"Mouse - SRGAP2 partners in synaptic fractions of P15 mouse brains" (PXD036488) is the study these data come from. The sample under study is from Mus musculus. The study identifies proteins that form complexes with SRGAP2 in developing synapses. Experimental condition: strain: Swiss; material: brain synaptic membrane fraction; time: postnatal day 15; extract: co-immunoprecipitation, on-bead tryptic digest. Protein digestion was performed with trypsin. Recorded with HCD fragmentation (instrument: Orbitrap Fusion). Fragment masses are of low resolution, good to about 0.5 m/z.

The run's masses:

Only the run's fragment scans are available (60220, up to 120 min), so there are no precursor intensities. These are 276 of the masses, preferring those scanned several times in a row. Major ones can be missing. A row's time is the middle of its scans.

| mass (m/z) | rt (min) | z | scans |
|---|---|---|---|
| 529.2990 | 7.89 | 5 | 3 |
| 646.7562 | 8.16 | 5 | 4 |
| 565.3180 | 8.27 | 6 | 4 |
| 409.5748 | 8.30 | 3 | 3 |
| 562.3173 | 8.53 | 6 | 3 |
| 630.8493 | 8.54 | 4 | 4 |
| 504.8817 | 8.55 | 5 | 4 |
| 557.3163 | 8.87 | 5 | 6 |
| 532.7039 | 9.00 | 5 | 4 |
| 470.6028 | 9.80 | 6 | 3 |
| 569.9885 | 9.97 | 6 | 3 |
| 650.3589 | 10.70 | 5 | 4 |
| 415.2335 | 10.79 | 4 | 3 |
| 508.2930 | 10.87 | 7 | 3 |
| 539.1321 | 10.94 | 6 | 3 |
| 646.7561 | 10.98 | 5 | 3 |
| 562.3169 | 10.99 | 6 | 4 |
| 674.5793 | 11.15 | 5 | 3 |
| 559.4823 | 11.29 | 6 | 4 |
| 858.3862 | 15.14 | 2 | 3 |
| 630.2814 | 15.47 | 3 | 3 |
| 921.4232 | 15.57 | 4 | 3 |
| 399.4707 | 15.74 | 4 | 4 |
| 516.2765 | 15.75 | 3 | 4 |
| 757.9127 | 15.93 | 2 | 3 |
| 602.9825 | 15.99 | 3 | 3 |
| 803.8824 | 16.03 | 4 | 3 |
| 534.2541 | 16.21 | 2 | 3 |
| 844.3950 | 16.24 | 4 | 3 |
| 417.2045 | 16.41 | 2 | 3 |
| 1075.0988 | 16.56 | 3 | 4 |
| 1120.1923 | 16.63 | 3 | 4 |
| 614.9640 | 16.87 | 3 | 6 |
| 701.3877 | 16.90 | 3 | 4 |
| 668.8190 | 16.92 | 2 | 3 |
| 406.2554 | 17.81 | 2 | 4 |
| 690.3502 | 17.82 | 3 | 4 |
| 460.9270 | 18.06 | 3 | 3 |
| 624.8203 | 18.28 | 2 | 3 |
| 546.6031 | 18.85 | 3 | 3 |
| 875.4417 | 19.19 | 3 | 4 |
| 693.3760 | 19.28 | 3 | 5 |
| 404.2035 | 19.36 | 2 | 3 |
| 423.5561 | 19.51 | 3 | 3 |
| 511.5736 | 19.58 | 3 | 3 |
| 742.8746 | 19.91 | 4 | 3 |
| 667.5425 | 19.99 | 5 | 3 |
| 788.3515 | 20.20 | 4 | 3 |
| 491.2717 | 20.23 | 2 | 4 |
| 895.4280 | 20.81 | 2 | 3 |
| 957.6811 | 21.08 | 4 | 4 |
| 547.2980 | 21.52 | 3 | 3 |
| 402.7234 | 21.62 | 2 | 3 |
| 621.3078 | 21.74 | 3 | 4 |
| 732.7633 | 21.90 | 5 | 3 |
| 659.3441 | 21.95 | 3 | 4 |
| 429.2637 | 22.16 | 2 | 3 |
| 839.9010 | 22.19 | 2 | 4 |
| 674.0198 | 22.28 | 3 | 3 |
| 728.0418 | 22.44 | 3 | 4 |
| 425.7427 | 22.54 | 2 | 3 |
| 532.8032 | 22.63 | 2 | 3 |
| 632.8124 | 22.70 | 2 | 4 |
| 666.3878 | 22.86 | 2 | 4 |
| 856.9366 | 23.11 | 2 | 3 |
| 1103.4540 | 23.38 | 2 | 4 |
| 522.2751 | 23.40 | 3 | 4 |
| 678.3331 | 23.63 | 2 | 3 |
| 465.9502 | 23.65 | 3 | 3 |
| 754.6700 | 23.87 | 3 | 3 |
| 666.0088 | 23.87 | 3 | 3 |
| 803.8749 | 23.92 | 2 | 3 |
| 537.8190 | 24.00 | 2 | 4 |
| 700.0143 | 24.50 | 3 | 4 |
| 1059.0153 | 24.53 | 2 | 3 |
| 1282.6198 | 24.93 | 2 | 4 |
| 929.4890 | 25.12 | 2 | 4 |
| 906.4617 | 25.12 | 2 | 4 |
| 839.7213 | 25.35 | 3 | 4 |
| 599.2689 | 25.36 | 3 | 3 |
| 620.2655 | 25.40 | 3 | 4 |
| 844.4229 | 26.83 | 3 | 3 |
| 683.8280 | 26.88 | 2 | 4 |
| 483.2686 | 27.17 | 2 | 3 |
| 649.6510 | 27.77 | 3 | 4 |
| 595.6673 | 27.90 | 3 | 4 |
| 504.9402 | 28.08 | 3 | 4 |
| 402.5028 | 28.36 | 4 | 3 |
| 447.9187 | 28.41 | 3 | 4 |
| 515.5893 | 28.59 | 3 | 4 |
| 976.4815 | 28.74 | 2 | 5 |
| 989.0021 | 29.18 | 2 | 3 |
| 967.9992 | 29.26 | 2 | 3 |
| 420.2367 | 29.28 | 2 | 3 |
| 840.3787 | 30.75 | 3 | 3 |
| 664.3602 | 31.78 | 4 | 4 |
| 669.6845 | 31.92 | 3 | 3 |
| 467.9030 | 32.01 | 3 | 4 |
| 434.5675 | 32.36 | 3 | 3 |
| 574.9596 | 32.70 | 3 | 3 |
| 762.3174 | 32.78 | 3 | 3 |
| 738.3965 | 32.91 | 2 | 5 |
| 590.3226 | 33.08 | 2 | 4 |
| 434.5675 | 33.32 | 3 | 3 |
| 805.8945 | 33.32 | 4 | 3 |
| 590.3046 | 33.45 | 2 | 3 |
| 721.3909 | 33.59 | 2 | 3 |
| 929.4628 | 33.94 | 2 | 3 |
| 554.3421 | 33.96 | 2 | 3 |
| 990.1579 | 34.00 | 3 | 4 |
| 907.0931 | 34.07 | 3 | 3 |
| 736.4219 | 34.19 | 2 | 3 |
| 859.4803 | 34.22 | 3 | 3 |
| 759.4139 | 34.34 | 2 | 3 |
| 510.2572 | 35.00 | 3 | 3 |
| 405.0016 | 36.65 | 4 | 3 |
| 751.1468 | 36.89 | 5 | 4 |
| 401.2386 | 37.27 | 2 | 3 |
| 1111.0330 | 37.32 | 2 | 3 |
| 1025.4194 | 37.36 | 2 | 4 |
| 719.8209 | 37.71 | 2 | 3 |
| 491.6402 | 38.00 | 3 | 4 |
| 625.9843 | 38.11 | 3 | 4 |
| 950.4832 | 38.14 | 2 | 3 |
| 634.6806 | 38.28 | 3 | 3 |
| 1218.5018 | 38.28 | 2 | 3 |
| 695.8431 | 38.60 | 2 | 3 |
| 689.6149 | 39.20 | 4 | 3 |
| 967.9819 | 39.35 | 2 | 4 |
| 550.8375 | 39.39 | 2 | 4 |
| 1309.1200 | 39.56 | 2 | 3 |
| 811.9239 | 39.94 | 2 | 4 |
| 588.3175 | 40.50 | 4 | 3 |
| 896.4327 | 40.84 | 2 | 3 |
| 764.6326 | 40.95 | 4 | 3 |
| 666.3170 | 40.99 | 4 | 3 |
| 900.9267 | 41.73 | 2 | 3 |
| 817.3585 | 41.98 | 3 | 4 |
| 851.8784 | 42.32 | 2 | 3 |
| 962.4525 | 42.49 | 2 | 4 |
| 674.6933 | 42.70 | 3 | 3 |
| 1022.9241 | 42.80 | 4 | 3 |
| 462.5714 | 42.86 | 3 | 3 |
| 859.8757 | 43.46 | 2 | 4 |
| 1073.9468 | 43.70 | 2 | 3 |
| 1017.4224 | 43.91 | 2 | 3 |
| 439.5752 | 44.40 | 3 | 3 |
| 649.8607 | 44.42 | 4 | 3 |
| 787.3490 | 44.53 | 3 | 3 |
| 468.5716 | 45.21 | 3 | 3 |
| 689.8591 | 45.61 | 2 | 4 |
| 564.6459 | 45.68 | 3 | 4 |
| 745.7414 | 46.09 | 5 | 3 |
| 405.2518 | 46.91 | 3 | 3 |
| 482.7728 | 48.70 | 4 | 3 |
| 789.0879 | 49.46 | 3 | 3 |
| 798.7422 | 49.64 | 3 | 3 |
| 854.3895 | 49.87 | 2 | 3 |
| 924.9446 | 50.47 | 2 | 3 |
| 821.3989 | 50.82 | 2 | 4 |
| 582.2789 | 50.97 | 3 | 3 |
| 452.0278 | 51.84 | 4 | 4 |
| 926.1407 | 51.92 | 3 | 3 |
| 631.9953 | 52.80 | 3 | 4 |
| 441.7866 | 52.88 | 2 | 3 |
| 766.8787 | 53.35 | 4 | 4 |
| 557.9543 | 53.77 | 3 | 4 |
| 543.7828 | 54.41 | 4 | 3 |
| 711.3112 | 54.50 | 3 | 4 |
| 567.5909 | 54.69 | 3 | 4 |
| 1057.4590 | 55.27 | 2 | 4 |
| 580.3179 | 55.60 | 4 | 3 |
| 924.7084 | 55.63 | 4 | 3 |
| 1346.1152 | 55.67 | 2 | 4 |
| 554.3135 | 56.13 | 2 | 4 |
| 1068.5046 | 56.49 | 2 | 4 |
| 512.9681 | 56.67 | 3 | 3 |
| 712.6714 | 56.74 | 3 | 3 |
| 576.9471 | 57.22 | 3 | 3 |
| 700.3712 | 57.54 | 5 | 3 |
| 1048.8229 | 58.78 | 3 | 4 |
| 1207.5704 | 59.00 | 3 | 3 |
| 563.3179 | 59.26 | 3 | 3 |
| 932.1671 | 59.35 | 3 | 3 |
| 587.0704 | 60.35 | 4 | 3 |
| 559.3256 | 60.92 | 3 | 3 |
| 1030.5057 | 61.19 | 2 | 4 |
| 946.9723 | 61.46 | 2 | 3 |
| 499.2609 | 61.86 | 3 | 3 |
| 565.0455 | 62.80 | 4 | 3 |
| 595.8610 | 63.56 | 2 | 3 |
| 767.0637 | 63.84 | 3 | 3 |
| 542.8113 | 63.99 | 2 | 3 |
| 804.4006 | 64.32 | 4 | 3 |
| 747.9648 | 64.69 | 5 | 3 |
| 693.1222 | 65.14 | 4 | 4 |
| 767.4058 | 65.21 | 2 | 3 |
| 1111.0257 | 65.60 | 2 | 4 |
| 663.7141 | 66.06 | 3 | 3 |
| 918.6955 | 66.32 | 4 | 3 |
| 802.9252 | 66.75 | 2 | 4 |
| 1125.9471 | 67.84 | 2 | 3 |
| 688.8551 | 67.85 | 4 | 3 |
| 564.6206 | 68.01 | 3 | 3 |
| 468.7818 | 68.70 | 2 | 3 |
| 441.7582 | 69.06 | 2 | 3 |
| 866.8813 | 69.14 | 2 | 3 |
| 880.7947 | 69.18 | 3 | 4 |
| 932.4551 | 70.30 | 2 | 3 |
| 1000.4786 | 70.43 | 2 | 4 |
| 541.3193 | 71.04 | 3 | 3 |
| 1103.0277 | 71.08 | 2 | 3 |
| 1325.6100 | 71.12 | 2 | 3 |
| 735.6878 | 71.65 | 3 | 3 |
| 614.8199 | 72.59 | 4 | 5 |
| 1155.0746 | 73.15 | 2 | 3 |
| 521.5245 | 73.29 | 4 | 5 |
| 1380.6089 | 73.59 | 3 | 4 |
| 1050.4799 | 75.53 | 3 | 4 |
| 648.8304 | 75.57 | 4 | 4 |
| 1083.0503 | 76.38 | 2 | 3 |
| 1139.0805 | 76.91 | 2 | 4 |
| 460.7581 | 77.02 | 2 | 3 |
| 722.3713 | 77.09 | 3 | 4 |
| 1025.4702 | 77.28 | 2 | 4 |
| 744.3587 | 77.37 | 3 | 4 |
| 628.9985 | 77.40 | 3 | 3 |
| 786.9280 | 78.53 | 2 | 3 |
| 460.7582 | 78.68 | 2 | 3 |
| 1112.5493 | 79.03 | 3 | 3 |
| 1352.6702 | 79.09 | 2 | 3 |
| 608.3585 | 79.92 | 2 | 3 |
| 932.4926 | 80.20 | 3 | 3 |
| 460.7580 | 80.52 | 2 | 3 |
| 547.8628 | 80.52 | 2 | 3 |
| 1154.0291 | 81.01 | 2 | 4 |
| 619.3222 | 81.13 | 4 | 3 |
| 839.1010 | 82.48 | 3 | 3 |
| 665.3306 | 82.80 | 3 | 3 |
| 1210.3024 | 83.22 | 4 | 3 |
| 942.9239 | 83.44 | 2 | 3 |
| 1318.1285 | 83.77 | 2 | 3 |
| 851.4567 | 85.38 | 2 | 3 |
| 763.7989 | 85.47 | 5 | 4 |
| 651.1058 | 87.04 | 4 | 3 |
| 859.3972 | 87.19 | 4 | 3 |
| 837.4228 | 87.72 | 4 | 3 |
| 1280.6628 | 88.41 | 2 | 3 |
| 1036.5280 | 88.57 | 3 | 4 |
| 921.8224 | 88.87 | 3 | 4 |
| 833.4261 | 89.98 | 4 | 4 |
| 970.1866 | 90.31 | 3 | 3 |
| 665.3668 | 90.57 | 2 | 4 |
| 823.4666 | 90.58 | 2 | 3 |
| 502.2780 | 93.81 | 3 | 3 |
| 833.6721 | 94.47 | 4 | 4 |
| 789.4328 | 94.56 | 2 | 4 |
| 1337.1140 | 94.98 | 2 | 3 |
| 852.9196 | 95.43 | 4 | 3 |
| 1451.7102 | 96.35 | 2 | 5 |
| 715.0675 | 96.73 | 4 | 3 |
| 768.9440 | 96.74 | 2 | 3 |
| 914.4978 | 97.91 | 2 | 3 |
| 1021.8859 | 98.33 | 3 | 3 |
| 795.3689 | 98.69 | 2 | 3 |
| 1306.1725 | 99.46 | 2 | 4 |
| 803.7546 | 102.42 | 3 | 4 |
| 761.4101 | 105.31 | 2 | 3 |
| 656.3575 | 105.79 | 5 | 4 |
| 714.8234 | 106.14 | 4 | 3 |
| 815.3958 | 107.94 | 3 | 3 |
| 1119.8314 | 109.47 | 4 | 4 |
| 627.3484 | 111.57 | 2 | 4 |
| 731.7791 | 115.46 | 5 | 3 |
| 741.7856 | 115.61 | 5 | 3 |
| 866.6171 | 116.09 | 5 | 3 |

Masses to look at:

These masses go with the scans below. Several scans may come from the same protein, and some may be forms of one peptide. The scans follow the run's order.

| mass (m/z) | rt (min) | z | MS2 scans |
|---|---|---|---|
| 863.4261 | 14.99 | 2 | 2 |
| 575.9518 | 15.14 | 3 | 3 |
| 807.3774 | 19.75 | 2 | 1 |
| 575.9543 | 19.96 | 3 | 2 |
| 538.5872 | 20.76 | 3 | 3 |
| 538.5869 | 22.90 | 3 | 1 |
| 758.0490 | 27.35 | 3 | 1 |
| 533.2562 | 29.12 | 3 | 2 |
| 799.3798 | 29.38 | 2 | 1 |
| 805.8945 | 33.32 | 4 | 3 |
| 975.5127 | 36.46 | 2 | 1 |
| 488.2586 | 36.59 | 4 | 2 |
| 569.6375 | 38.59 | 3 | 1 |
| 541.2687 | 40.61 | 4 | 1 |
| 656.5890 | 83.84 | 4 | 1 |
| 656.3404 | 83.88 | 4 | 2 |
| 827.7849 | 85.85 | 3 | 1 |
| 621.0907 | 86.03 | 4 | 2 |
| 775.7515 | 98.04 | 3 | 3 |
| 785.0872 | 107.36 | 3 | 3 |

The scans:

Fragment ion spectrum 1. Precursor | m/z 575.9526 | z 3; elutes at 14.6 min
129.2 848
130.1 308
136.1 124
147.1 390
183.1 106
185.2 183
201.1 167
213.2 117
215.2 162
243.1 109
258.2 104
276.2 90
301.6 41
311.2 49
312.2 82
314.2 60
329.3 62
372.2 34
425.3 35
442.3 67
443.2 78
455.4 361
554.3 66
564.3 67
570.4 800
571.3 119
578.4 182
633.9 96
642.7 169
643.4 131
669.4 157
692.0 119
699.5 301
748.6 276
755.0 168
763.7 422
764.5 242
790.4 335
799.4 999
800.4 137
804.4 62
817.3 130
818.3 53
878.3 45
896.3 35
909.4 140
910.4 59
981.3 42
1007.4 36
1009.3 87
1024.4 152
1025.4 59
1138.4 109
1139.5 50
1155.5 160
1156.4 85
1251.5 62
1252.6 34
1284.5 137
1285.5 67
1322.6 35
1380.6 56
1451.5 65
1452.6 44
Call: KAEIEMDYSRNLEK - confident
From: SLIT-ROBO Rho GTPase-activating protein 2 (Srgap2, Q91Z67)
Fragment ions:
* 129.2 = y1-18
* 136.1 = imm. Y
* 147.1 = y1
* 183.1 = b2-17
* 258.2 = y2-18
* 276.2 = y2
* 311.2 = b3-18
* 329.3 = b3
* 372.2 = y3-17
* 425.3 = b4-17
* 442.3 = b4
* 455.4 = y7(2+)
* 554.3 = b5-17
* 578.4 = y9(2+)
* 633.9 = y10-18(2+)
* 642.7 = y10(2+)
* 669.4 = b11(2+)
* 699.5 = y11(2+)
* 755.0 = y12-18(2+)
* 763.7 = y12(2+)
* 790.4 = b13(2+)
* 799.4 = y13(2+)
* 817.3 = b7
* 818.3 = b7 iso1
* 909.4 = y7
* 910.4 = y7 iso1
* 1007.4 = y8-17
* 1024.4 = y8
* 1025.4 = y8 iso1
* 1138.4 = y9-17
* 1139.5 = y9-17 iso1
* 1155.5 = y9
* 1156.4 = y9 iso1
* 1284.5 = y10
* 1285.5 = y10 iso1
* 1380.6 = y11-17

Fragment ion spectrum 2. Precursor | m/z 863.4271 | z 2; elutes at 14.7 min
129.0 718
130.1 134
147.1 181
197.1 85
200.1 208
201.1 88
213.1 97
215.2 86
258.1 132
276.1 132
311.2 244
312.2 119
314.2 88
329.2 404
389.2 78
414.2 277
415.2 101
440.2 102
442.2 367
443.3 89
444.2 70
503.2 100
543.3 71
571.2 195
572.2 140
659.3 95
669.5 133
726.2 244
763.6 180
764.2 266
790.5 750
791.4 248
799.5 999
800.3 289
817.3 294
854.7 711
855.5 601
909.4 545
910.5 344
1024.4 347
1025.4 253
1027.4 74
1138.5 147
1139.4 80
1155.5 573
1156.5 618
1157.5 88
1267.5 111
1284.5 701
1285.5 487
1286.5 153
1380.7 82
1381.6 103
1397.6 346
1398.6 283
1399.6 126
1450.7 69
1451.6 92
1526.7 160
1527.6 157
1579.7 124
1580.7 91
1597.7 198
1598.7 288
The same neutral mass as scan 1, at another charge and at about the same time. Recurring here: that scan's b7, y1, y2, y7, y8, y9, y10 and y13(2+).
Call: KAEIEMDYSRNLEK - confident
From: SLIT-ROBO Rho GTPase-activating protein 2 (Srgap2, Q91Z67)
Fragment ions:
* 129.0 = y1-18
* 147.1 = y1
* 200.1 = b2
* 258.1 = y2-18
* 276.1 = y2
* 311.2 = b3-18
* 329.2 = b3
* 389.2 = y3
* 414.2 = a4
* 442.2 = b4
* 443.3 = b4 iso1
* 503.2 = y4
* 543.3 = a5
* 571.2 = b5
* 659.3 = y5
* 790.5 = b13(2+) or y13-18(2+)
* 799.5 = y13(2+)
* 817.3 = b7
* 854.7 = parent-18(2+)
* 909.4 = y7
* 910.5 = y7 iso1
* 1024.4 = y8
* 1025.4 = y8 iso1
* 1138.5 = y9-17
* 1139.4 = y9-17 iso1
* 1155.5 = y9
* 1267.5 = y10-17
* 1284.5 = y10
* 1285.5 = y10 iso1
* 1380.7 = y11-17
* 1397.6 = y11
* 1398.6 = y11 iso1
* 1450.7 = b12
* 1526.7 = y12
* 1527.6 = y12 iso1
* 1579.7 = b13
* 1597.7 = y13

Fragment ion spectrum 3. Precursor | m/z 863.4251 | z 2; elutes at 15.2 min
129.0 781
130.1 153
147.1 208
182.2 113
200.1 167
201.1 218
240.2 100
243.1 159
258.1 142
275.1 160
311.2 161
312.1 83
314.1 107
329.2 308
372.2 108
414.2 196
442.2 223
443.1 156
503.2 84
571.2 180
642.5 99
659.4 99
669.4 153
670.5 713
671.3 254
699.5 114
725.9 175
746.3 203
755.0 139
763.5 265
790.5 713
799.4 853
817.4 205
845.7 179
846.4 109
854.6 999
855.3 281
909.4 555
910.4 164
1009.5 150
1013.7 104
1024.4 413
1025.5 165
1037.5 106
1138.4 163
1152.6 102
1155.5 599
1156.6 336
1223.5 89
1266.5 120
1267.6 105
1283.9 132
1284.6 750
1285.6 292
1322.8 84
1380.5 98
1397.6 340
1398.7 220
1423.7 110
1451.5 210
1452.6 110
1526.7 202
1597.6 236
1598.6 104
The same neutral mass as scan 1, at another charge. The peaks in common include scan 1's b11(2+), y1, y7, y8, y9, y10, y11(2+) and y13(2+).
Call: KAEIEMDYSRNLEK - confident
From: SLIT-ROBO Rho GTPase-activating protein 2 (Srgap2, Q91Z67)
Fragment ions:
* 129.0 = y1-18
* 147.1 = y1
* 182.2 = b2-18
* 200.1 = b2
* 258.1 = y2-18
* 311.2 = b3-18
* 329.2 = b3
* 372.2 = y3-17
* 414.2 = a4
* 442.2 = b4
* 503.2 = y4
* 571.2 = b5
* 659.4 = y5
* 669.4 = b11(2+)
* 699.5 = y11(2+)
* 725.9 = b12(2+)
* 746.3 = y6
* 755.0 = y12-18(2+)
* 790.5 = b13(2+) or y13-18(2+)
* 799.4 = y13(2+)
* 817.4 = b7
* 854.6 = parent-18(2+)
* 909.4 = y7
* 910.4 = y7 iso1
* 1024.4 = y8
* 1025.5 = y8 iso1
* 1138.4 = y9-17
* 1155.5 = y9
* 1156.6 = y9 iso1
* 1223.5 = b10
* 1266.5 = y10-18
* 1267.6 = y10-18 iso1
* 1284.6 = y10
* 1285.6 = y10 iso1
* 1397.6 = y11
* 1398.7 = y11 iso1
* 1526.7 = y12
* 1597.6 = y13
* 1598.6 = y13 iso1

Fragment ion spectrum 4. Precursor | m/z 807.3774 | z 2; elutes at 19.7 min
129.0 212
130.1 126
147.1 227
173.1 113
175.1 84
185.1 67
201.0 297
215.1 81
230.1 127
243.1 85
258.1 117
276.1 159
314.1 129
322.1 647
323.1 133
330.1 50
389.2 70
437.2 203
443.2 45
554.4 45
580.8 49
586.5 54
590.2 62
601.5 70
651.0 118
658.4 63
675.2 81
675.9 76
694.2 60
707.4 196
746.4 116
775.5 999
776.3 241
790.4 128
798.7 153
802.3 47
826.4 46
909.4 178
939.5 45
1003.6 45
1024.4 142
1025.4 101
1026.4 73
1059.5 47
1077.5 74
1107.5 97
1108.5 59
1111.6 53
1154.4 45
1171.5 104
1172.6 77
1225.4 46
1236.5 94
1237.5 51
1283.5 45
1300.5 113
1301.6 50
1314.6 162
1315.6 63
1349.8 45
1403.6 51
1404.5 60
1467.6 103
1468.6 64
Relative to scan 3, the neutral mass is about 112.10 Da lighter. The peaks in common include that scan's y1, y6, y7 and y8. Shifted by that mass: that scan's b10 to 1111.6 (b9 here).
Call: AEIEM[Oxidation]DYSRNLEK - confident
From: SLIT-ROBO Rho GTPase-activating protein 2 (Srgap2, Q91Z67)
Fragment ions:
* 129.0 = y1-18
* 147.1 = y1
* 173.1 = a2
* 201.0 = b2
* 258.1 = y2-18
* 276.1 = y2
* 314.1 = b3
* 389.2 = y3
* 443.2 = b4
* 590.2 = b5
* 651.0 = y10(2+)
* 707.4 = y11(2+)
* 746.4 = y6
* 909.4 = y7
* 1024.4 = y8
* 1025.4 = y8 iso1
* 1111.6 = b9
* 1154.4 = y9-17
* 1171.5 = y9
* 1172.6 = y9 iso1
* 1225.4 = b10
* 1283.5 = y10-17
* 1300.5 = y10
* 1301.6 = y10 iso1
* 1467.6 = b12
* 1468.6 = b12 iso1

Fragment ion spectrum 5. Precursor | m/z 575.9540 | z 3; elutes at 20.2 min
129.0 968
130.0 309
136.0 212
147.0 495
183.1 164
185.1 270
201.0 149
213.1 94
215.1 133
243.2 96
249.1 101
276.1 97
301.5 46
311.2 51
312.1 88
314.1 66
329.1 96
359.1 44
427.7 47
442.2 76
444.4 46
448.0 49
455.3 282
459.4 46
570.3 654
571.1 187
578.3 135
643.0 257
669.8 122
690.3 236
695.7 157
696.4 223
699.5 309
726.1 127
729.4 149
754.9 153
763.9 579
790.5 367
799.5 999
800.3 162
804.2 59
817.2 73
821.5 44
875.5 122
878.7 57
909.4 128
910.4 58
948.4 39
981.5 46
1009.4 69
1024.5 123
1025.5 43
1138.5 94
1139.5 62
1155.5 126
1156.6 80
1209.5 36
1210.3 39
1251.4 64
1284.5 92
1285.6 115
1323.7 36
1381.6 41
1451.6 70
The same neutral mass as scan 2, in a different charge state, but 5 min later. The peaks in common include scan 2's b7, y1, y2, y7, y8, y9, y10 and y13(2+).
Call: KAEIEMDYSRNLEK - confident
From: SLIT-ROBO Rho GTPase-activating protein 2 (Srgap2, Q91Z67)
Fragment ions:
* 129.0 = y1-18
* 136.0 = imm. Y
* 147.0 = y1
* 183.1 = b2-17
* 276.1 = y2
* 311.2 = b3-18
* 312.1 = b3-17
* 329.1 = b3
* 442.2 = b4
* 455.3 = y7(2+)
* 570.3 = parent-18(3+)
* 578.3 = y9(2+)
* 643.0 = y10(2+)
* 690.3 = y11-18(2+)
* 699.5 = y11(2+)
* 726.1 = b12(2+)
* 729.4 = y6-17
* 754.9 = y12-18(2+)
* 763.9 = y12(2+)
* 790.5 = b13(2+)
* 799.5 = y13(2+)
* 817.2 = b7
* 909.4 = y7
* 910.4 = y7 iso1
* 1024.5 = y8
* 1025.5 = y8 iso1
* 1138.5 = y9-17
* 1139.5 = y9-17 iso1
* 1155.5 = y9
* 1156.6 = y9 iso1
* 1284.5 = y10

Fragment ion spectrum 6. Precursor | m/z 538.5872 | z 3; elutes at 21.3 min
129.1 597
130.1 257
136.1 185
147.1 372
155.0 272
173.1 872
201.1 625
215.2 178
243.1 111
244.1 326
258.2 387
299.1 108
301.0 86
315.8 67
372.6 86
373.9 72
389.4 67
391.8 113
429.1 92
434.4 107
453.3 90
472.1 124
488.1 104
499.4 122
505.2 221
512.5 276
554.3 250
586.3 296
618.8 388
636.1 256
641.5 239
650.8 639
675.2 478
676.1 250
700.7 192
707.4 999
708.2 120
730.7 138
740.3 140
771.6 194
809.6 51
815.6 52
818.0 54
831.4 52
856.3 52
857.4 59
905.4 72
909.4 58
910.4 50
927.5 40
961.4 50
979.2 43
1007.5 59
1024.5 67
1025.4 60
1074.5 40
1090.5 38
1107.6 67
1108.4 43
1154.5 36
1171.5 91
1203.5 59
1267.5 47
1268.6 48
The same neutral mass as scan 4, at another charge, but 2 min later. The peaks in common include scan 4's b2, y1, y3, y7, y8, y9, y10(2+) and y11(2+).
Call: AEIEM[Oxidation]DYSRNLEK - confident
From: SLIT-ROBO Rho GTPase-activating protein 2 (Srgap2, Q91Z67)
Fragment ions:
* 129.1 = y1-18
* 136.1 = imm. Y
* 147.1 = y1
* 173.1 = a2
* 201.1 = b2
* 373.9 = y6(2+)
* 389.4 = y3
* 472.1 = y11(3+)
* 586.3 = y9(2+)
* 650.8 = y10(2+)
* 707.4 = y11(2+)
* 909.4 = y7
* 1007.5 = y8-17
* 1024.5 = y8
* 1154.5 = y9-17
* 1171.5 = y9

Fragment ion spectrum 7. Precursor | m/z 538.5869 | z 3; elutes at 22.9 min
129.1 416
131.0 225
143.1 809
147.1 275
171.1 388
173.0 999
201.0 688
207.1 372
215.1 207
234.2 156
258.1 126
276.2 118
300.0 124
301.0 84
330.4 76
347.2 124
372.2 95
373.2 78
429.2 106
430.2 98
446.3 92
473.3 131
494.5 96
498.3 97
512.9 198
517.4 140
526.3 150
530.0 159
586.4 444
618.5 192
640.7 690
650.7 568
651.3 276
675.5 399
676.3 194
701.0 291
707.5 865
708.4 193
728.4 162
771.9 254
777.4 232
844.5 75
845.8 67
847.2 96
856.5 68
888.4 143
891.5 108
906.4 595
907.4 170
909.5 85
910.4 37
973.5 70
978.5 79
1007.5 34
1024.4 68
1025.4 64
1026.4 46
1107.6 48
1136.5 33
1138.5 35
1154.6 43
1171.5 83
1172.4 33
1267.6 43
Same precursor as scan 6, but 2 min later. Shared peaks include scan 6's b2, y1, y7, y8, y9, y9(2+), y10(2+) and y11(2+).
Call: AEIEM[Oxidation]DYSRNLEK - confident
From: SLIT-ROBO Rho GTPase-activating protein 2 (Srgap2, Q91Z67)
Fragment ions:
* 129.1 = y1-18
* 147.1 = y1
* 173.0 = a2
* 201.0 = b2
* 258.1 = y2-18
* 276.2 = y2
* 330.4 = y5(2+)
* 372.2 = y3-17
* 446.3 = y7-18(2+)
* 512.9 = y8(2+)
* 586.4 = y9(2+)
* 650.7 = y10(2+)
* 707.5 = y11(2+)
* 728.4 = y6-18
* 771.9 = y12(2+)
* 891.5 = y7-18
* 909.5 = y7
* 910.4 = y7 iso1
* 1007.5 = y8-17
* 1024.4 = y8
* 1154.6 = y9-17
* 1171.5 = y9
* 1172.4 = y9 iso1

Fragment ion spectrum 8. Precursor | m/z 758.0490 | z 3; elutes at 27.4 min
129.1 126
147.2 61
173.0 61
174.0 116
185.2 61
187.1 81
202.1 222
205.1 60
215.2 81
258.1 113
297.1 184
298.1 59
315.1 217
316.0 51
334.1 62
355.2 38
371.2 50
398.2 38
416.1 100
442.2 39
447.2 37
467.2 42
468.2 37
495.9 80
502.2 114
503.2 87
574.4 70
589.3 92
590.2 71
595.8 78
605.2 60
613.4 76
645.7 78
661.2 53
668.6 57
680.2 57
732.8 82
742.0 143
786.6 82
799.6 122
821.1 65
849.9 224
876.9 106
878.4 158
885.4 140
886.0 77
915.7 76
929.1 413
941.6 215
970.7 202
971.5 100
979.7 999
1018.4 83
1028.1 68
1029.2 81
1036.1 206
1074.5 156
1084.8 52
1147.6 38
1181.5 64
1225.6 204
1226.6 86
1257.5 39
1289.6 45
Call: NSITSATDEQPHIGNYRLQK - confident
From: Serine/threonine-protein kinase MARK1 (Mark1, Q8VHJ5)
Fragment ions:
* 147.2 = y1
* 174.0 = a2
* 202.1 = b2
* 258.1 = y2-17
* 297.1 = b3-18
* 315.1 = b3
* 371.2 = y3-17
* 398.2 = b4-18
* 416.1 = b4
* 574.4 = b6
* 613.4 = y10(2+)
* 732.8 = y12-18(2+)
* 742.0 = y12(2+)
* 799.6 = y13(2+)
* 849.9 = y14(2+)
* 876.9 = y15-17(2+) or y15-18(2+)
* 878.4 = y7
* 885.4 = y15(2+)
* 929.1 = y16(2+)
* 979.7 = y17(2+)
* 1036.1 = y18(2+)
* 1225.6 = y10
* 1226.6 = y10 iso1

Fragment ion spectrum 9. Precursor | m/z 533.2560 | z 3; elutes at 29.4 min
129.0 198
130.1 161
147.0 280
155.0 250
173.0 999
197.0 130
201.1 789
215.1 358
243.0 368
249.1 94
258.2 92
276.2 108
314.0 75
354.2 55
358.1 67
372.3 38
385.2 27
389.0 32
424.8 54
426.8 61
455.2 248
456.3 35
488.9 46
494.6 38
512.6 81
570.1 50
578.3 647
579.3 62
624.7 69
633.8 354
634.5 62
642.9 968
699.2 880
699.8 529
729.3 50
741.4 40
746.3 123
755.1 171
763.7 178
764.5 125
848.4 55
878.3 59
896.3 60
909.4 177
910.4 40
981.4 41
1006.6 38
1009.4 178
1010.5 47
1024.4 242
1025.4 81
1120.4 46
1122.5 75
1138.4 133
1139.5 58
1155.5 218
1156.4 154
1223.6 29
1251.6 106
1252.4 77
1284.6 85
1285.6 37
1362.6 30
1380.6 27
Compared with scan 7, the neutral mass is about 15.99 Da lighter. The peaks in common include that scan's b2, y1, y2, y7, y8 and y8(2+). Shifted by that mass, divided by the ion's charge: scan 7's y9 to 1155.5, y9(2+) to 578.3, y10(2+) to 642.9, y11(2+) to 699.2, y12(2+) to 763.7.
Call: AEIEMDYSRNLEK - confident
From: SLIT-ROBO Rho GTPase-activating protein 2 (Srgap2, Q91Z67)
Fragment ions:
* 129.0 = y1-18
* 147.0 = y1
* 173.0 = a2
* 201.1 = b2
* 258.2 = y2-18
* 276.2 = y2
* 314.0 = b3
* 426.8 = b7(2+)
* 455.2 = y7(2+)
* 512.6 = y8(2+)
* 578.3 = y9(2+)
* 633.8 = y10-18(2+)
* 642.9 = y10(2+)
* 699.2 = y11(2+)
* 729.3 = y6-17
* 746.3 = y6
* 763.7 = y12(2+)
* 909.4 = y7
* 910.4 = y7 iso1
* 1024.4 = y8
* 1025.4 = y8 iso1
* 1138.4 = y9-17
* 1139.5 = y9-17 iso1
* 1155.5 = y9
* 1156.4 = y9 iso1
* 1284.6 = y10
* 1285.6 = y10 iso1
* 1380.6 = y11-17

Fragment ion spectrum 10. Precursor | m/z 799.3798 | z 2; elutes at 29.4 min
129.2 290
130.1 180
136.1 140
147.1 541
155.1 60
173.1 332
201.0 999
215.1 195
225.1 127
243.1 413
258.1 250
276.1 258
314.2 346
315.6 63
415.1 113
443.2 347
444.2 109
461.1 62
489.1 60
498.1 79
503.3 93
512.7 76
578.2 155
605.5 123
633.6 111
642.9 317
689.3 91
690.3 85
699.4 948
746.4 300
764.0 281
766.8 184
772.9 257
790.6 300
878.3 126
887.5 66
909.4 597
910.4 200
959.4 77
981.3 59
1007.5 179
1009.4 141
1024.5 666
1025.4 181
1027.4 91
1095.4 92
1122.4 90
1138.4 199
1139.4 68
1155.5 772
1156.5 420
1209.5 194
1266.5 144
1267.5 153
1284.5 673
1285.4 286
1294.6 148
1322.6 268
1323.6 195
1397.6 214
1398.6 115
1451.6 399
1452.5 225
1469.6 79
The same neutral mass as scan 9, at another charge and at about the same time. The peaks in common include scan 9's y8, y8(2+), y9, y9(2+), y10, y10(2+), y11(2+) and y12(2+).
Call: AEIEMDYSRNLEK - confident
From: SLIT-ROBO Rho GTPase-activating protein 2 (Srgap2, Q91Z67)
Fragment ions:
* 129.2 = y1-18
* 136.1 = imm. Y
* 147.1 = y1
* 173.1 = a2
* 201.0 = b2
* 258.1 = y2-18
* 276.1 = y2
* 314.2 = b3
* 415.1 = a4
* 443.2 = b4
* 444.2 = b4 iso1
* 503.3 = y4
* 512.7 = y8(2+)
* 578.2 = y9(2+)
* 605.5 = b10(2+)
* 642.9 = y10(2+)
* 689.3 = b6
* 699.4 = y11(2+)
* 746.4 = y6
* 764.0 = y12(2+)
* 790.6 = parent-18(2+)
* 909.4 = y7
* 910.4 = y7 iso1
* 1007.5 = y8-17
* 1024.5 = y8
* 1025.4 = y8 iso1
* 1095.4 = b9
* 1138.4 = y9-17
* 1139.4 = y9-17 iso1
* 1155.5 = y9
* 1156.5 = y9 iso1
* 1209.5 = b10
* 1266.5 = y10-18
* 1267.5 = y10-17
* 1284.5 = y10
* 1285.4 = y10 iso1
* 1294.6 = a11
* 1322.6 = b11
* 1323.6 = b11 iso1
* 1397.6 = y11
* 1398.6 = y11 iso1
* 1451.6 = b12
* 1452.5 = b12 iso1

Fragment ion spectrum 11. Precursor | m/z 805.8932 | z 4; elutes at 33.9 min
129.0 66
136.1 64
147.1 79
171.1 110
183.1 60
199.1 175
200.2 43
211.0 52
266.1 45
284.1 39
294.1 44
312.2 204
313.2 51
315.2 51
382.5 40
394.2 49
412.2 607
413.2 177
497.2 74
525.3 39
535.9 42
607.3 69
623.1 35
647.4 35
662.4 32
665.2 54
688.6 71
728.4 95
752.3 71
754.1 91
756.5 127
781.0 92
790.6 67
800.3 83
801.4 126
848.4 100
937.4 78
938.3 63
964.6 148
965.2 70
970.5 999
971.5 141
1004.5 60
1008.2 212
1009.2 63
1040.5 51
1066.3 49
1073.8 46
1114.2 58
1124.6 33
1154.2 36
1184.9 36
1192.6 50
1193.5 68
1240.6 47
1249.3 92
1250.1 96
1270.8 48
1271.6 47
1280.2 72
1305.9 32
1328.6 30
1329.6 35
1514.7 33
Call: TPLPTVN[Deamidated]ERDTENHTSVDGYTETHIPPAK - possible; TPLPTVNERDTENHTSVDGYTETHIPPAK selected as M+1 - unlikely; TPLPTVNERDTEN[Deamidated]HTSVDGYTETHIPPAK - unlikely; TPLPTVNER[Deamidated]DTENHTSVDGYTETHIPPAK - unlikely
From: Serine/threonine-protein kinase MARK1 (Mark1, Q8VHJ5)
Fragment ions (top candidate):
* 129.0 = y1-18
* 136.1 = imm. Y
* 147.1 = y1
* 171.1 = a2
* 199.1 = b2
* 284.1 = a3
* 294.1 = b3-18
* 312.2 = b3
* 315.2 = y3
* 394.2 = y4-18
* 412.2 = y4
* 413.2 = y4 iso1
* 497.2 = y9(2+)
* 525.3 = y5
* 607.3 = y11(2+)
* 662.4 = y6
* 801.4 = parent-18(4+)
* 964.6 = y26-18(3+)
* 970.5 = y26(3+)
* 1004.5 = b18(2+)
* 1008.2 = y27(3+)
* 1124.6 = b10
* 1184.9 = y21(2+)
* 1249.3 = y22(2+)
* 1280.2 = b23(2+)
* 1328.6 = y12
* 1514.7 = y14

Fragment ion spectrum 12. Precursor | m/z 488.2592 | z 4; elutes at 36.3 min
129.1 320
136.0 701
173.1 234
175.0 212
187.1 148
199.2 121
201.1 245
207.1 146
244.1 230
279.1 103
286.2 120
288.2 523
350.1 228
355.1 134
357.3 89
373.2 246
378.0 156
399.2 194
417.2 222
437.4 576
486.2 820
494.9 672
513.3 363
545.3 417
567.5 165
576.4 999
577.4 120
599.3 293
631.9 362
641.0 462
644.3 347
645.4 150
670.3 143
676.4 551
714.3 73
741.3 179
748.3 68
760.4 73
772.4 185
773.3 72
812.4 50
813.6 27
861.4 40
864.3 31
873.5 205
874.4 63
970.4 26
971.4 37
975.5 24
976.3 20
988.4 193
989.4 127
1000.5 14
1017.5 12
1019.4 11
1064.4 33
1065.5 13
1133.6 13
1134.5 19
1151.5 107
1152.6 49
Call: DKEIIAEYDTQVKEIR - confident
From: SLIT-ROBO Rho GTPase-activating protein 2 (Srgap2, Q91Z67)
Fragment ions:
* 136.0 = imm. Y
* 175.0 = y1
* 187.1 = b3(2+)
* 244.1 = b2
* 288.2 = y2
* 355.1 = b3-18
* 373.2 = b3
* 399.2 = y3-18
* 417.2 = y3
* 437.4 = y7(2+)
* 486.2 = b4
* 494.9 = y8(2+)
* 545.3 = y4
* 576.4 = y9(2+)
* 599.3 = b5
* 631.9 = y10-18(2+)
* 641.0 = y10(2+)
* 644.3 = y5
* 645.4 = y5 iso1
* 670.3 = b6
* 676.4 = y11(2+)
* 772.4 = y6
* 773.3 = y6 iso1
* 873.5 = y7
* 874.4 = y7 iso1
* 970.4 = y8-18
* 971.4 = y8-17
* 988.4 = y8
* 989.4 = y8 iso1
* 1151.5 = y9
* 1152.6 = y9 iso1

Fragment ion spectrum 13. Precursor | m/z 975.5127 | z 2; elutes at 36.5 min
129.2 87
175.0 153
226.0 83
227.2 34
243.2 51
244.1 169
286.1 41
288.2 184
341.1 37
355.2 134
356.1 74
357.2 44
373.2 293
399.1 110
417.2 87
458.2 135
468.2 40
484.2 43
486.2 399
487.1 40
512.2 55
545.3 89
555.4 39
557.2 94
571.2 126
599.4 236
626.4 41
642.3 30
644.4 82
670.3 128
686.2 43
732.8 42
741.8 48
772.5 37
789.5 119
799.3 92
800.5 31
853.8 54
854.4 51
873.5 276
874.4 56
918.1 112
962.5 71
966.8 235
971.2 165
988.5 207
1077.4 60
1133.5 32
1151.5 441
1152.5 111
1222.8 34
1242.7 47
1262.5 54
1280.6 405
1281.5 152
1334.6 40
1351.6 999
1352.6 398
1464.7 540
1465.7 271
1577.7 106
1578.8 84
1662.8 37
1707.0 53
Same neutral mass as scan 12, in a different charge state and at about the same time. Recurring here: scan 12's y2, y3, y4, y5, y6, y7, y8 and y9.
Call: DKEIIAEYDTQVKEIR - confident
From: SLIT-ROBO Rho GTPase-activating protein 2 (Srgap2, Q91Z67)
Fragment ions:
* 175.0 = y1
* 226.0 = b2-18
* 244.1 = b2
* 288.2 = y2
* 355.2 = b3-18
* 373.2 = b3
* 399.1 = y3-18
* 417.2 = y3
* 458.2 = a4
* 468.2 = b4-18
* 486.2 = b4
* 487.1 = b4 iso1
* 545.3 = y4
* 571.2 = a5
* 599.4 = b5
* 626.4 = y5-18
* 642.3 = a6
* 644.4 = y5
* 670.3 = b6
* 732.8 = y12(2+)
* 772.5 = y6
* 789.5 = y13(2+)
* 799.3 = b7
* 853.8 = y14(2+)
* 873.5 = y7
* 874.4 = y7 iso1
* 918.1 = y15(2+)
* 962.5 = b8
* 966.8 = parent-18(2+)
* 988.5 = y8
* 1077.4 = b9
* 1133.5 = y9-18
* 1151.5 = y9
* 1152.5 = y9 iso1
* 1262.5 = y10-18
* 1280.6 = y10
* 1281.5 = y10 iso1
* 1334.6 = y11-17
* 1351.6 = y11
* 1352.6 = y11 iso1
* 1464.7 = y12
* 1465.7 = y12 iso1
* 1577.7 = y13
* 1578.8 = y13 iso1
* 1662.8 = b14
* 1707.0 = y14

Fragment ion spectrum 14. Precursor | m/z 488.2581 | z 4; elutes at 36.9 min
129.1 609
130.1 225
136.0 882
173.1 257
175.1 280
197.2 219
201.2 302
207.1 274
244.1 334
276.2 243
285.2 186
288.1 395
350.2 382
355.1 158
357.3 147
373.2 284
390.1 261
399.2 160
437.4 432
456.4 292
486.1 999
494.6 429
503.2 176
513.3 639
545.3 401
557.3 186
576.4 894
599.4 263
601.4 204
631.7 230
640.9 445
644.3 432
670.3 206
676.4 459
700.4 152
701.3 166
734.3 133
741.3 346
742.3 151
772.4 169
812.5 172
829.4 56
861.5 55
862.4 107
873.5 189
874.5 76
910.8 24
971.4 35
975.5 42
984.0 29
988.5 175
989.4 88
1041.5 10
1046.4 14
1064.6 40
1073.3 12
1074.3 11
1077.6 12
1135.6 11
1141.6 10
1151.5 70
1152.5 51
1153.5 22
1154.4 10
The same precursor as scan 12. Recurring here: scan 12's y7, y7(2+), y8, y8(2+), y9, y9(2+), y10(2+) and y11(2+).
Call: DKEIIAEYDTQVKEIR - confident
From: SLIT-ROBO Rho GTPase-activating protein 2 (Srgap2, Q91Z67)
Fragment ions:
* 136.0 = imm. Y
* 175.1 = y1
* 244.1 = b2
* 288.1 = y2
* 355.1 = b3-18
* 373.2 = b3
* 399.2 = y3-18
* 437.4 = y7(2+)
* 486.1 = b4
* 494.6 = y8(2+)
* 545.3 = y4
* 576.4 = y9(2+)
* 599.4 = b5
* 640.9 = y10(2+)
* 644.3 = y5
* 670.3 = b6
* 676.4 = y11(2+)
* 772.4 = y6
* 873.5 = y7
* 874.5 = y7 iso1
* 971.4 = y8-17
* 988.5 = y8
* 989.4 = y8 iso1
* 1077.6 = b9
* 1151.5 = y9
* 1152.5 = y9 iso1

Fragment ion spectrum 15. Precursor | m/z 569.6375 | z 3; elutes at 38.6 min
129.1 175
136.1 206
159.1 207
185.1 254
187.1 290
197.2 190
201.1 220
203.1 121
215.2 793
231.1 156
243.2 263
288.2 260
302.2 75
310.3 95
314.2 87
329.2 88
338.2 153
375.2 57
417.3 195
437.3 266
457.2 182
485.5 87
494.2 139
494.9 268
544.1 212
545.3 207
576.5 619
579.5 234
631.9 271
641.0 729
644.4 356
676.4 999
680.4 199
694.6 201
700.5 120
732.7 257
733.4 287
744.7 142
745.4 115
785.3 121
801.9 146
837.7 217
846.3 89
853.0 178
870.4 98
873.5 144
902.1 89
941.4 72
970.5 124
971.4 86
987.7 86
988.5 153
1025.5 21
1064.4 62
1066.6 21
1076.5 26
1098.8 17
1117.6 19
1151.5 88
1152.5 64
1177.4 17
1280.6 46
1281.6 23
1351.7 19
Against scan 14, this peptide measures about 243.11 Da lighter. The peaks in common include that scan's y7, y7(2+), y8, y8(2+), y9, y9(2+), y10(2+) and y11(2+). Moved by the same mass: scan 14's b4 to 243.2 (b2 here).
Call: EIIAEYDTQVKEIR - confident
From: SLIT-ROBO Rho GTPase-activating protein 2 (Srgap2, Q91Z67)
Fragment ions:
* 136.1 = imm. Y
* 215.2 = a2
* 243.2 = b2
* 288.2 = y2
* 338.2 = b3-18
* 417.3 = y3
* 437.3 = y7(2+)
* 494.9 = y8(2+)
* 576.5 = y9(2+)
* 631.9 = y10-18(2+)
* 641.0 = y10(2+)
* 644.4 = y5
* 676.4 = y11(2+)
* 733.4 = y12(2+)
* 873.5 = y7
* 988.5 = y8
* 1151.5 = y9
* 1152.5 = y9 iso1
* 1280.6 = y10
* 1281.6 = y10 iso1
* 1351.7 = y11

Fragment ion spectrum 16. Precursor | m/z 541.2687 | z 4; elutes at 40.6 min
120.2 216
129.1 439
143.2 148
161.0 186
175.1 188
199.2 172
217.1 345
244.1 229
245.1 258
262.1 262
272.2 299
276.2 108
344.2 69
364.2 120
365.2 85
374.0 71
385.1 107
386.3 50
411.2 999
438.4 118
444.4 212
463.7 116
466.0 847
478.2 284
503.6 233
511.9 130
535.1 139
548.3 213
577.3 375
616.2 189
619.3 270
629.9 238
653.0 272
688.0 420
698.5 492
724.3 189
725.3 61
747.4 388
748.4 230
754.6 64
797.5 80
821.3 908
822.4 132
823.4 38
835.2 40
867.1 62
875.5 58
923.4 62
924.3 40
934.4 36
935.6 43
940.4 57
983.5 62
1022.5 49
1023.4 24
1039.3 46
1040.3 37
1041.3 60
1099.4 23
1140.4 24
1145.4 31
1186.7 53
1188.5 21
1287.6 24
Call: TSQDHVDEEVFKQAYIPR - confident
From: Serine/threonine-protein kinase RIO1 (Riok1, Q922Q2)
Fragment ions:
* 120.2 = imm. F
* 161.0 = a2
* 175.1 = y1
* 272.2 = y2
* 438.4 = y7(2+)
* 511.9 = y8(2+)
* 548.3 = y4
* 616.2 = y15(3+)
* 619.3 = y5
* 688.0 = y17(3+)
* 747.4 = y6
* 748.4 = y6 iso1
* 797.5 = y13(2+)
* 875.5 = y7
* 923.4 = y15(2+)
* 1041.3 = b9
* 1140.4 = b10
* 1287.6 = b11

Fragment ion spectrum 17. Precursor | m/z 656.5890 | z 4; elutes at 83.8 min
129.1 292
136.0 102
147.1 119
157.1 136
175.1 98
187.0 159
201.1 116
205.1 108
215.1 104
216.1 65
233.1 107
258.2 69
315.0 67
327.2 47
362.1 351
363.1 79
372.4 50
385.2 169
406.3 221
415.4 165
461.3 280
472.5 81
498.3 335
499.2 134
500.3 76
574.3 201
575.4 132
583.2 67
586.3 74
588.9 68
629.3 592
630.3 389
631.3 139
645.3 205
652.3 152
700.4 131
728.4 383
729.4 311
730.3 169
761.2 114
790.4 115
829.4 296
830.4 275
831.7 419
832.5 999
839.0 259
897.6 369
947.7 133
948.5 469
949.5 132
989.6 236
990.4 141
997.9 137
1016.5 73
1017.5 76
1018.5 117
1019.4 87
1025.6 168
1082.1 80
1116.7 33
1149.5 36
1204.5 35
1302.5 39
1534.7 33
Call: RIDIMVTMGFARDEIN[Deamidated]DALVSQK - likely; RIDIMVTMGFARDEINDALVSQK selected as M+1 - unlikely
From: Serine/threonine-protein kinase MARK1 (Mark1, Q8VHJ5), if the peptide is right
Fragment ions (top candidate):
* 129.1 = a1 or y1-18
* 136.0 = b2(2+)
* 147.1 = y1
* 258.2 = y2-17
* 315.0 = b5(2+)
* 362.1 = y3
* 363.1 = y3 iso1
* 385.2 = b3
* 415.4 = b7(2+)
* 461.3 = y4
* 498.3 = b4
* 499.2 = b4 iso1
* 574.3 = y5
* 629.3 = b5
* 645.3 = y6
* 652.3 = parent-18(4+)
* 700.4 = a6
* 728.4 = b6
* 829.4 = b7
* 832.5 = y15(2+)
* 897.6 = y16(2+)
* 948.5 = y17(2+)
* 997.9 = y18(2+)
* 1016.5 = b18-18(2+)
* 1017.5 = b9
* 1025.6 = b18(2+)
* 1082.1 = b19(2+)

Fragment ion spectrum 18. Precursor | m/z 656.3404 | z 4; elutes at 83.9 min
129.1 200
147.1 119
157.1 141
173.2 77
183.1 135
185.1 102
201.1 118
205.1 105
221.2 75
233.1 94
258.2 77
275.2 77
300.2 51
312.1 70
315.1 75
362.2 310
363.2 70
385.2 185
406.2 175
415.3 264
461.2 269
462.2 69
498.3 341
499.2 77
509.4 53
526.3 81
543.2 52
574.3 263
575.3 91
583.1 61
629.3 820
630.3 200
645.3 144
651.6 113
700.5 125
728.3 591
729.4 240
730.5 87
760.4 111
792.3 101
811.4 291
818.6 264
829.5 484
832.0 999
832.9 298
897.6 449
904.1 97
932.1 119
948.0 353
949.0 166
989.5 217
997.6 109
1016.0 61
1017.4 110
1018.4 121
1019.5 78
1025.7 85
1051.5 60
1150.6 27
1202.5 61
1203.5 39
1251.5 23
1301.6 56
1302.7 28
Call: RIDIMVTMGFARDEINDALVSQK - confident
From: Serine/threonine-protein kinase MARK1 (Mark1, Q8VHJ5)
Fragment ions:
* 129.1 = a1 or y1-18
* 147.1 = y1
* 258.2 = y2-17
* 275.2 = y2
* 315.1 = b5(2+)
* 362.2 = y3
* 363.2 = y3 iso1
* 385.2 = b3
* 415.3 = b7(2+)
* 461.2 = y4
* 462.2 = y4 iso1
* 498.3 = b4
* 499.2 = b4 iso1
* 509.4 = b9(2+)
* 574.3 = y5
* 575.3 = y5 iso1
* 629.3 = b5
* 630.3 = b5 iso1
* 645.3 = y6
* 728.3 = b6
* 729.4 = b6 iso1
* 760.4 = y7
* 811.4 = b7-18
* 818.6 = b14(2+)
* 829.5 = b7
* 832.0 = y15(2+)
* 897.6 = y16(2+)
* 932.1 = b16(2+)
* 948.0 = y17(2+)
* 989.5 = b17(2+) or a9
* 997.6 = y18(2+)
* 1016.0 = b18-18(2+)
* 1017.4 = b9

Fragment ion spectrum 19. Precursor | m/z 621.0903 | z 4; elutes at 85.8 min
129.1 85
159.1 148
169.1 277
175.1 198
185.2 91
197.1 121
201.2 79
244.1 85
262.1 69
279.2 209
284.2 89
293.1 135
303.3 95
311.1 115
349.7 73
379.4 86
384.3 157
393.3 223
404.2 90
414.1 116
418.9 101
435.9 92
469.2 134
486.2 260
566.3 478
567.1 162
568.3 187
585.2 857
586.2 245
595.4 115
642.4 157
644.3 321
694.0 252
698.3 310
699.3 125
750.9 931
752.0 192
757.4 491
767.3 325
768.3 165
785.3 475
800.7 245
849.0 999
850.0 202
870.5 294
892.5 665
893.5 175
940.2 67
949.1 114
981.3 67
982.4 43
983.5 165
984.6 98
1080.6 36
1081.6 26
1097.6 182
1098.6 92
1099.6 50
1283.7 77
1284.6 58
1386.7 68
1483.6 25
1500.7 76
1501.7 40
Call: KDQNVLSPVNCWNLLLNQVKR - confident
From: SLIT-ROBO Rho GTPase-activating protein 2 (Srgap2, Q91Z67)
Fragment ions:
* 159.1 = imm. W
* 175.1 = y1
* 244.1 = b2
* 293.1 = b5(2+)
* 303.3 = y2
* 349.7 = b6(2+)
* 379.4 = y6(2+)
* 384.3 = y3-18 or b7-18(2+)
* 393.3 = b7(2+)
* 435.9 = y7(2+)
* 469.2 = b4-17
* 486.2 = b4
* 566.3 = y14(3+)
* 568.3 = b5-17
* 585.2 = b5
* 586.2 = b5 iso1
* 595.4 = y15(3+)
* 642.4 = y10(2+)
* 644.3 = y5
* 694.0 = y11(2+)
* 698.3 = b6
* 699.3 = b6 iso1
* 750.9 = y12(2+)
* 757.4 = y6
* 767.3 = b7-18
* 785.3 = b7
* 800.7 = y13(2+)
* 849.0 = y14(2+)
* 870.5 = y7
* 892.5 = y15(2+)
* 949.1 = y16(2+)
* 981.3 = b9
* 982.4 = b9 iso1
* 983.5 = y8
* 984.6 = y8 iso1
* 1080.6 = y9-17
* 1081.6 = y9-17 iso1
* 1097.6 = y9
* 1098.6 = y9 iso1
* 1283.7 = y10
* 1284.6 = y10 iso1
* 1386.7 = y11
* 1483.6 = y12-17
* 1500.7 = y12
* 1501.7 = y12 iso1

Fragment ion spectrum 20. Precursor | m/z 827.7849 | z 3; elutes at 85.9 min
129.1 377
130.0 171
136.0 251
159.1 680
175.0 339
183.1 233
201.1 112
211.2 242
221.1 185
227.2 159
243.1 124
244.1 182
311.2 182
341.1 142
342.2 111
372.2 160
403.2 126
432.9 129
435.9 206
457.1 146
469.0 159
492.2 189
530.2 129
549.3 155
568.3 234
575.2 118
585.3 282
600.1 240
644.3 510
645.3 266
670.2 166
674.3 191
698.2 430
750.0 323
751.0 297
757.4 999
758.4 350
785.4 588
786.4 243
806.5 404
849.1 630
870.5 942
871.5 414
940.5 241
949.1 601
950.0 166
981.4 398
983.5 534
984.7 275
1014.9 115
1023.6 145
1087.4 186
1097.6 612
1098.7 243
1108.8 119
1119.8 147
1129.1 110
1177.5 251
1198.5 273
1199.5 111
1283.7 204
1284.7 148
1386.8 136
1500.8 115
Same neutral mass as scan 19, at another charge and at about the same time. Shared peaks include scan 19's y7(2+), y8, y9, y10, y11, y12, y14(2+) and y16(2+).
Call: KDQNVLSPVNCWNLLLNQVKR - confident
From: SLIT-ROBO Rho GTPase-activating protein 2 (Srgap2, Q91Z67)
Fragment ions:
* 159.1 = imm. W
* 175.0 = y1
* 244.1 = b2
* 372.2 = b3
* 435.9 = y7(2+)
* 492.2 = y8(2+)
* 530.2 = y4
* 549.3 = y9(2+)
* 568.3 = b5-17
* 585.3 = b5
* 600.1 = b11(2+)
* 644.3 = y5
* 645.3 = y5 iso1
* 750.0 = b13(2+)
* 757.4 = y6
* 758.4 = y6 iso1
* 785.4 = b7
* 786.4 = b7 iso1
* 806.5 = b14(2+)
* 849.1 = y14(2+)
* 870.5 = y7
* 871.5 = y7 iso1
* 949.1 = y16(2+)
* 981.4 = b9
* 983.5 = y8
* 984.7 = y8 iso1
* 1097.6 = y9
* 1098.7 = y9 iso1
* 1119.8 = y19(2+)
* 1177.5 = y20(2+)
* 1198.5 = b11
* 1199.5 = b11 iso1
* 1283.7 = y10
* 1284.7 = y10 iso1
* 1386.8 = y11
* 1500.8 = y12

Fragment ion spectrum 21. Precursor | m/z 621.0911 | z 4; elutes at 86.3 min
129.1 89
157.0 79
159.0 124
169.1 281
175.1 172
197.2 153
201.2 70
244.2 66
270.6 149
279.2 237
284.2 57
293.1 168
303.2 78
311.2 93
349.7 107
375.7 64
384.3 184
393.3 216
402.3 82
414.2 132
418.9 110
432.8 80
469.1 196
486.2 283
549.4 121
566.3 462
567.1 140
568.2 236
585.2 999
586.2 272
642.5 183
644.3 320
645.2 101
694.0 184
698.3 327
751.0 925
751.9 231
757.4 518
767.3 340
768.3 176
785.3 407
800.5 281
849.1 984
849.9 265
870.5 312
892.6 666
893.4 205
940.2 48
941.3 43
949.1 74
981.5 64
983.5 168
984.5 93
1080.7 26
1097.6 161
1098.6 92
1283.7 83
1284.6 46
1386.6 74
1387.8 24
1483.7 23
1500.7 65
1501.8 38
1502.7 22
The same neutral mass as scan 20, in a different charge state and at about the same time. Recurring here: scan 20's y8, y9, y9(2+), y10, y11, y12, y14(2+) and y16(2+).
Call: KDQNVLSPVNCWNLLLNQVKR - confident
From: SLIT-ROBO Rho GTPase-activating protein 2 (Srgap2, Q91Z67)
Fragment ions:
* 157.0 = y1-18
* 159.0 = imm. W
* 175.1 = y1
* 244.2 = b2
* 293.1 = b5(2+)
* 303.2 = y2
* 349.7 = b6(2+)
* 384.3 = b7-18(2+) or y3-18
* 393.3 = b7(2+)
* 402.3 = y3
* 469.1 = b4-17
* 486.2 = b4
* 549.4 = y9(2+)
* 566.3 = y14(3+)
* 568.2 = b5-17
* 585.2 = b5
* 586.2 = b5 iso1
* 642.5 = y10(2+)
* 644.3 = y5
* 645.2 = y5 iso1
* 694.0 = y11(2+)
* 698.3 = b6
* 751.0 = y12(2+)
* 757.4 = y6
* 767.3 = b7-18
* 785.3 = b7
* 800.5 = y13(2+)
* 849.1 = y14(2+)
* 870.5 = y7
* 892.6 = y15(2+)
* 949.1 = y16(2+)
* 981.5 = b9
* 983.5 = y8
* 984.5 = y8 iso1
* 1097.6 = y9
* 1098.6 = y9 iso1
* 1283.7 = y10
* 1284.6 = y10 iso1
* 1386.6 = y11
* 1387.8 = y11 iso1
* 1483.7 = y12-17
* 1500.7 = y12
* 1501.8 = y12 iso1

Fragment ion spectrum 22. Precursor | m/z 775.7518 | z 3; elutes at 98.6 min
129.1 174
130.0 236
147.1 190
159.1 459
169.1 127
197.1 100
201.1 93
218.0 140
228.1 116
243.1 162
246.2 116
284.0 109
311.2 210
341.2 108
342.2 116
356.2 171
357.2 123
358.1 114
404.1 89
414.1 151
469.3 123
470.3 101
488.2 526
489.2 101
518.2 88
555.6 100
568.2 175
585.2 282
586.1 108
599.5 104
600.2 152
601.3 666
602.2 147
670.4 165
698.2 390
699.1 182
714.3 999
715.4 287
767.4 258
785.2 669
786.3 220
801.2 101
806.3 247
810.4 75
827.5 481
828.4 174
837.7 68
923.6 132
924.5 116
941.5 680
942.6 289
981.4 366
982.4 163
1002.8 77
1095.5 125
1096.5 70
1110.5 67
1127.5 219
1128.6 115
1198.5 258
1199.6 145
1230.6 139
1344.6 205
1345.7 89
Against scan 19, the neutral mass is about 156.10 Da lighter. Shared peaks include that scan's b5, b6, b7 and b9. Moved by the same mass: scan 19's y2 to 147.1 (y1 here), y5 to 488.2 (y4 here), y6 to 601.3 (y5 here), y7 to 714.3 (y6 here), y8 to 827.5 (y7 here).
Call: KDQNVLSPVNCWNLLLNQVK - confident
From: SLIT-ROBO Rho GTPase-activating protein 2 (Srgap2, Q91Z67)
Fragment ions:
* 129.1 = y1-18
* 130.0 = y1-17
* 147.1 = y1
* 159.1 = imm. W
* 228.1 = y2-18
* 246.2 = y2
* 356.2 = y3-18
* 488.2 = y4
* 489.2 = y4 iso1
* 568.2 = b5-17
* 585.2 = b5
* 586.1 = b5 iso1
* 600.2 = b11(2+)
* 601.3 = y5
* 602.2 = y5 iso1
* 698.2 = b6
* 699.1 = b6 iso1
* 714.3 = y6
* 715.4 = y6 iso1
* 767.4 = b7-18
* 785.2 = b7
* 786.3 = b7 iso1
* 806.3 = b14(2+)
* 810.4 = y7-17
* 827.5 = y7
* 828.4 = y7 iso1
* 941.5 = y8
* 942.6 = y8 iso1
* 981.4 = b9
* 982.4 = b9 iso1
* 1095.5 = b10
* 1096.5 = b10 iso1
* 1110.5 = y9-17
* 1127.5 = y9
* 1128.6 = y9 iso1
* 1198.5 = b11
* 1199.6 = b11 iso1
* 1230.6 = y10
* 1344.6 = y11
* 1345.7 = y11 iso1

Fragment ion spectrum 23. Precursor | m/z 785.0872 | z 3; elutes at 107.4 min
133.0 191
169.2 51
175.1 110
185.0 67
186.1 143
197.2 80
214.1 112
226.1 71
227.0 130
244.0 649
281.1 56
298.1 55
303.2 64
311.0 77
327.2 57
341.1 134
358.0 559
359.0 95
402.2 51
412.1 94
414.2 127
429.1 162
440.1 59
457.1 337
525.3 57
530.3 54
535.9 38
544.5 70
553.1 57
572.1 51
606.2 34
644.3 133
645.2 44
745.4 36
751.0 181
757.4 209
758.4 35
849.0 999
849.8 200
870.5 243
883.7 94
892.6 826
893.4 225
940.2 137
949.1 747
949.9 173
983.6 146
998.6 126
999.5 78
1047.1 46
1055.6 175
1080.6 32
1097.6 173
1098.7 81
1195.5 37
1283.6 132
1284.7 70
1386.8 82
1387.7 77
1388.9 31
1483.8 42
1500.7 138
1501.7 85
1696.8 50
Compared with scan 19, this peptide measures about 128.09 Da lighter. Shared peaks include scan 19's y9, y10, y11, y12, y12(2+), y14(2+), y15(2+) and y16(2+). Shifted by that mass: that scan's b4 to 358.0 (b3 here), b5 to 457.1 (b4 here).
Call: DQNVLSPVNCWNLLLNQVKR - confident
From: SLIT-ROBO Rho GTPase-activating protein 2 (Srgap2, Q91Z67)
Fragment ions:
* 175.1 = y1
* 226.1 = b2-18
* 227.0 = b2-17
* 244.0 = b2
* 303.2 = y2
* 341.1 = b3-17
* 358.0 = b3
* 359.0 = b3 iso1
* 402.2 = y3
* 429.1 = a4
* 440.1 = b4-17
* 457.1 = b4
* 530.3 = y4
* 535.9 = b10(2+)
* 644.3 = y5
* 645.2 = y5 iso1
* 751.0 = y12(2+)
* 757.4 = y6
* 758.4 = y6 iso1
* 849.0 = y14(2+)
* 870.5 = y7
* 892.6 = y15(2+)
* 940.2 = y16-18(2+)
* 949.1 = y16(2+)
* 983.6 = y8
* 998.6 = y17(2+)
* 1055.6 = y18(2+)
* 1080.6 = y9-17
* 1097.6 = y9
* 1098.7 = y9 iso1
* 1283.6 = y10
* 1284.7 = y10 iso1
* 1386.8 = y11
* 1387.7 = y11 iso1
* 1500.7 = y12
* 1501.7 = y12 iso1
* 1696.8 = y14

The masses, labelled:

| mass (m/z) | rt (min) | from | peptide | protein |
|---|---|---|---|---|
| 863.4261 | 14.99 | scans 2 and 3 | KAEIEMDYSRNLEK | Srgap2 |
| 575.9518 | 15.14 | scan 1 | KAEIEMDYSRNLEK | Srgap2 |
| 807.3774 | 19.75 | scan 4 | AEIEM[Oxidation]DYSRNLEK | Srgap2 |
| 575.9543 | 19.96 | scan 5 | KAEIEMDYSRNLEK | Srgap2 |
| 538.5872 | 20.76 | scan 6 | AEIEM[Oxidation]DYSRNLEK | Srgap2 |
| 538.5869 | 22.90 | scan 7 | AEIEM[Oxidation]DYSRNLEK | Srgap2 |
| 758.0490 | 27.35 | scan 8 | NSITSATDEQPHIGNYRLQK | Mark1 |
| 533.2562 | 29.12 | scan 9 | AEIEMDYSRNLEK | Srgap2 |
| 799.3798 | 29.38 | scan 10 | AEIEMDYSRNLEK | Srgap2 |
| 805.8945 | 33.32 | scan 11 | TPLPTVN[Deamidated]ERDTENHTSVDGYTETHIPPAK (modification uncertain) | Mark1 |
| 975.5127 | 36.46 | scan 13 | DKEIIAEYDTQVKEIR | Srgap2 |
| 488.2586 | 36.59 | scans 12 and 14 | DKEIIAEYDTQVKEIR | Srgap2 |
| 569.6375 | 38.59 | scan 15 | EIIAEYDTQVKEIR | Srgap2 |
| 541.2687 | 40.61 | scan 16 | TSQDHVDEEVFKQAYIPR | Riok1 |
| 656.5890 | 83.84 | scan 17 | RIDIMVTMGFARDEIN[Deamidated]DALVSQK (uncertain) | Mark1, if the peptide is right |
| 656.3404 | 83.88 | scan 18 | RIDIMVTMGFARDEINDALVSQK | Mark1 |
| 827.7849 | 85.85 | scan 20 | KDQNVLSPVNCWNLLLNQVKR | Srgap2 |
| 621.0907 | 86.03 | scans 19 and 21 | KDQNVLSPVNCWNLLLNQVKR | Srgap2 |
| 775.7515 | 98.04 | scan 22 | KDQNVLSPVNCWNLLLNQVK | Srgap2 |
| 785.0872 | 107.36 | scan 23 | DQNVLSPVNCWNLLLNQVKR | Srgap2 |

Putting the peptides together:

- Scans 1, 2, 3, 4, 5, 6, 7, 9, 10, 12, 13, 14, 15, 19, 20, 21, 22 and 23: 7 peptides of SLIT-ROBO Rho GTPase-activating protein 2 (Srgap2, Q91Z67). These scans cover residues 10-25, 56-69 and 88-108 of its 1071 residues.
- Scans 8, 11 and 18: 3 peptides of Serine/threonine-protein kinase MARK1 (Mark1, Q8VHJ5). These scans cover residues 5-33, 45-64 and 335-357 of its 795 residues. Scan 17 may belong here too.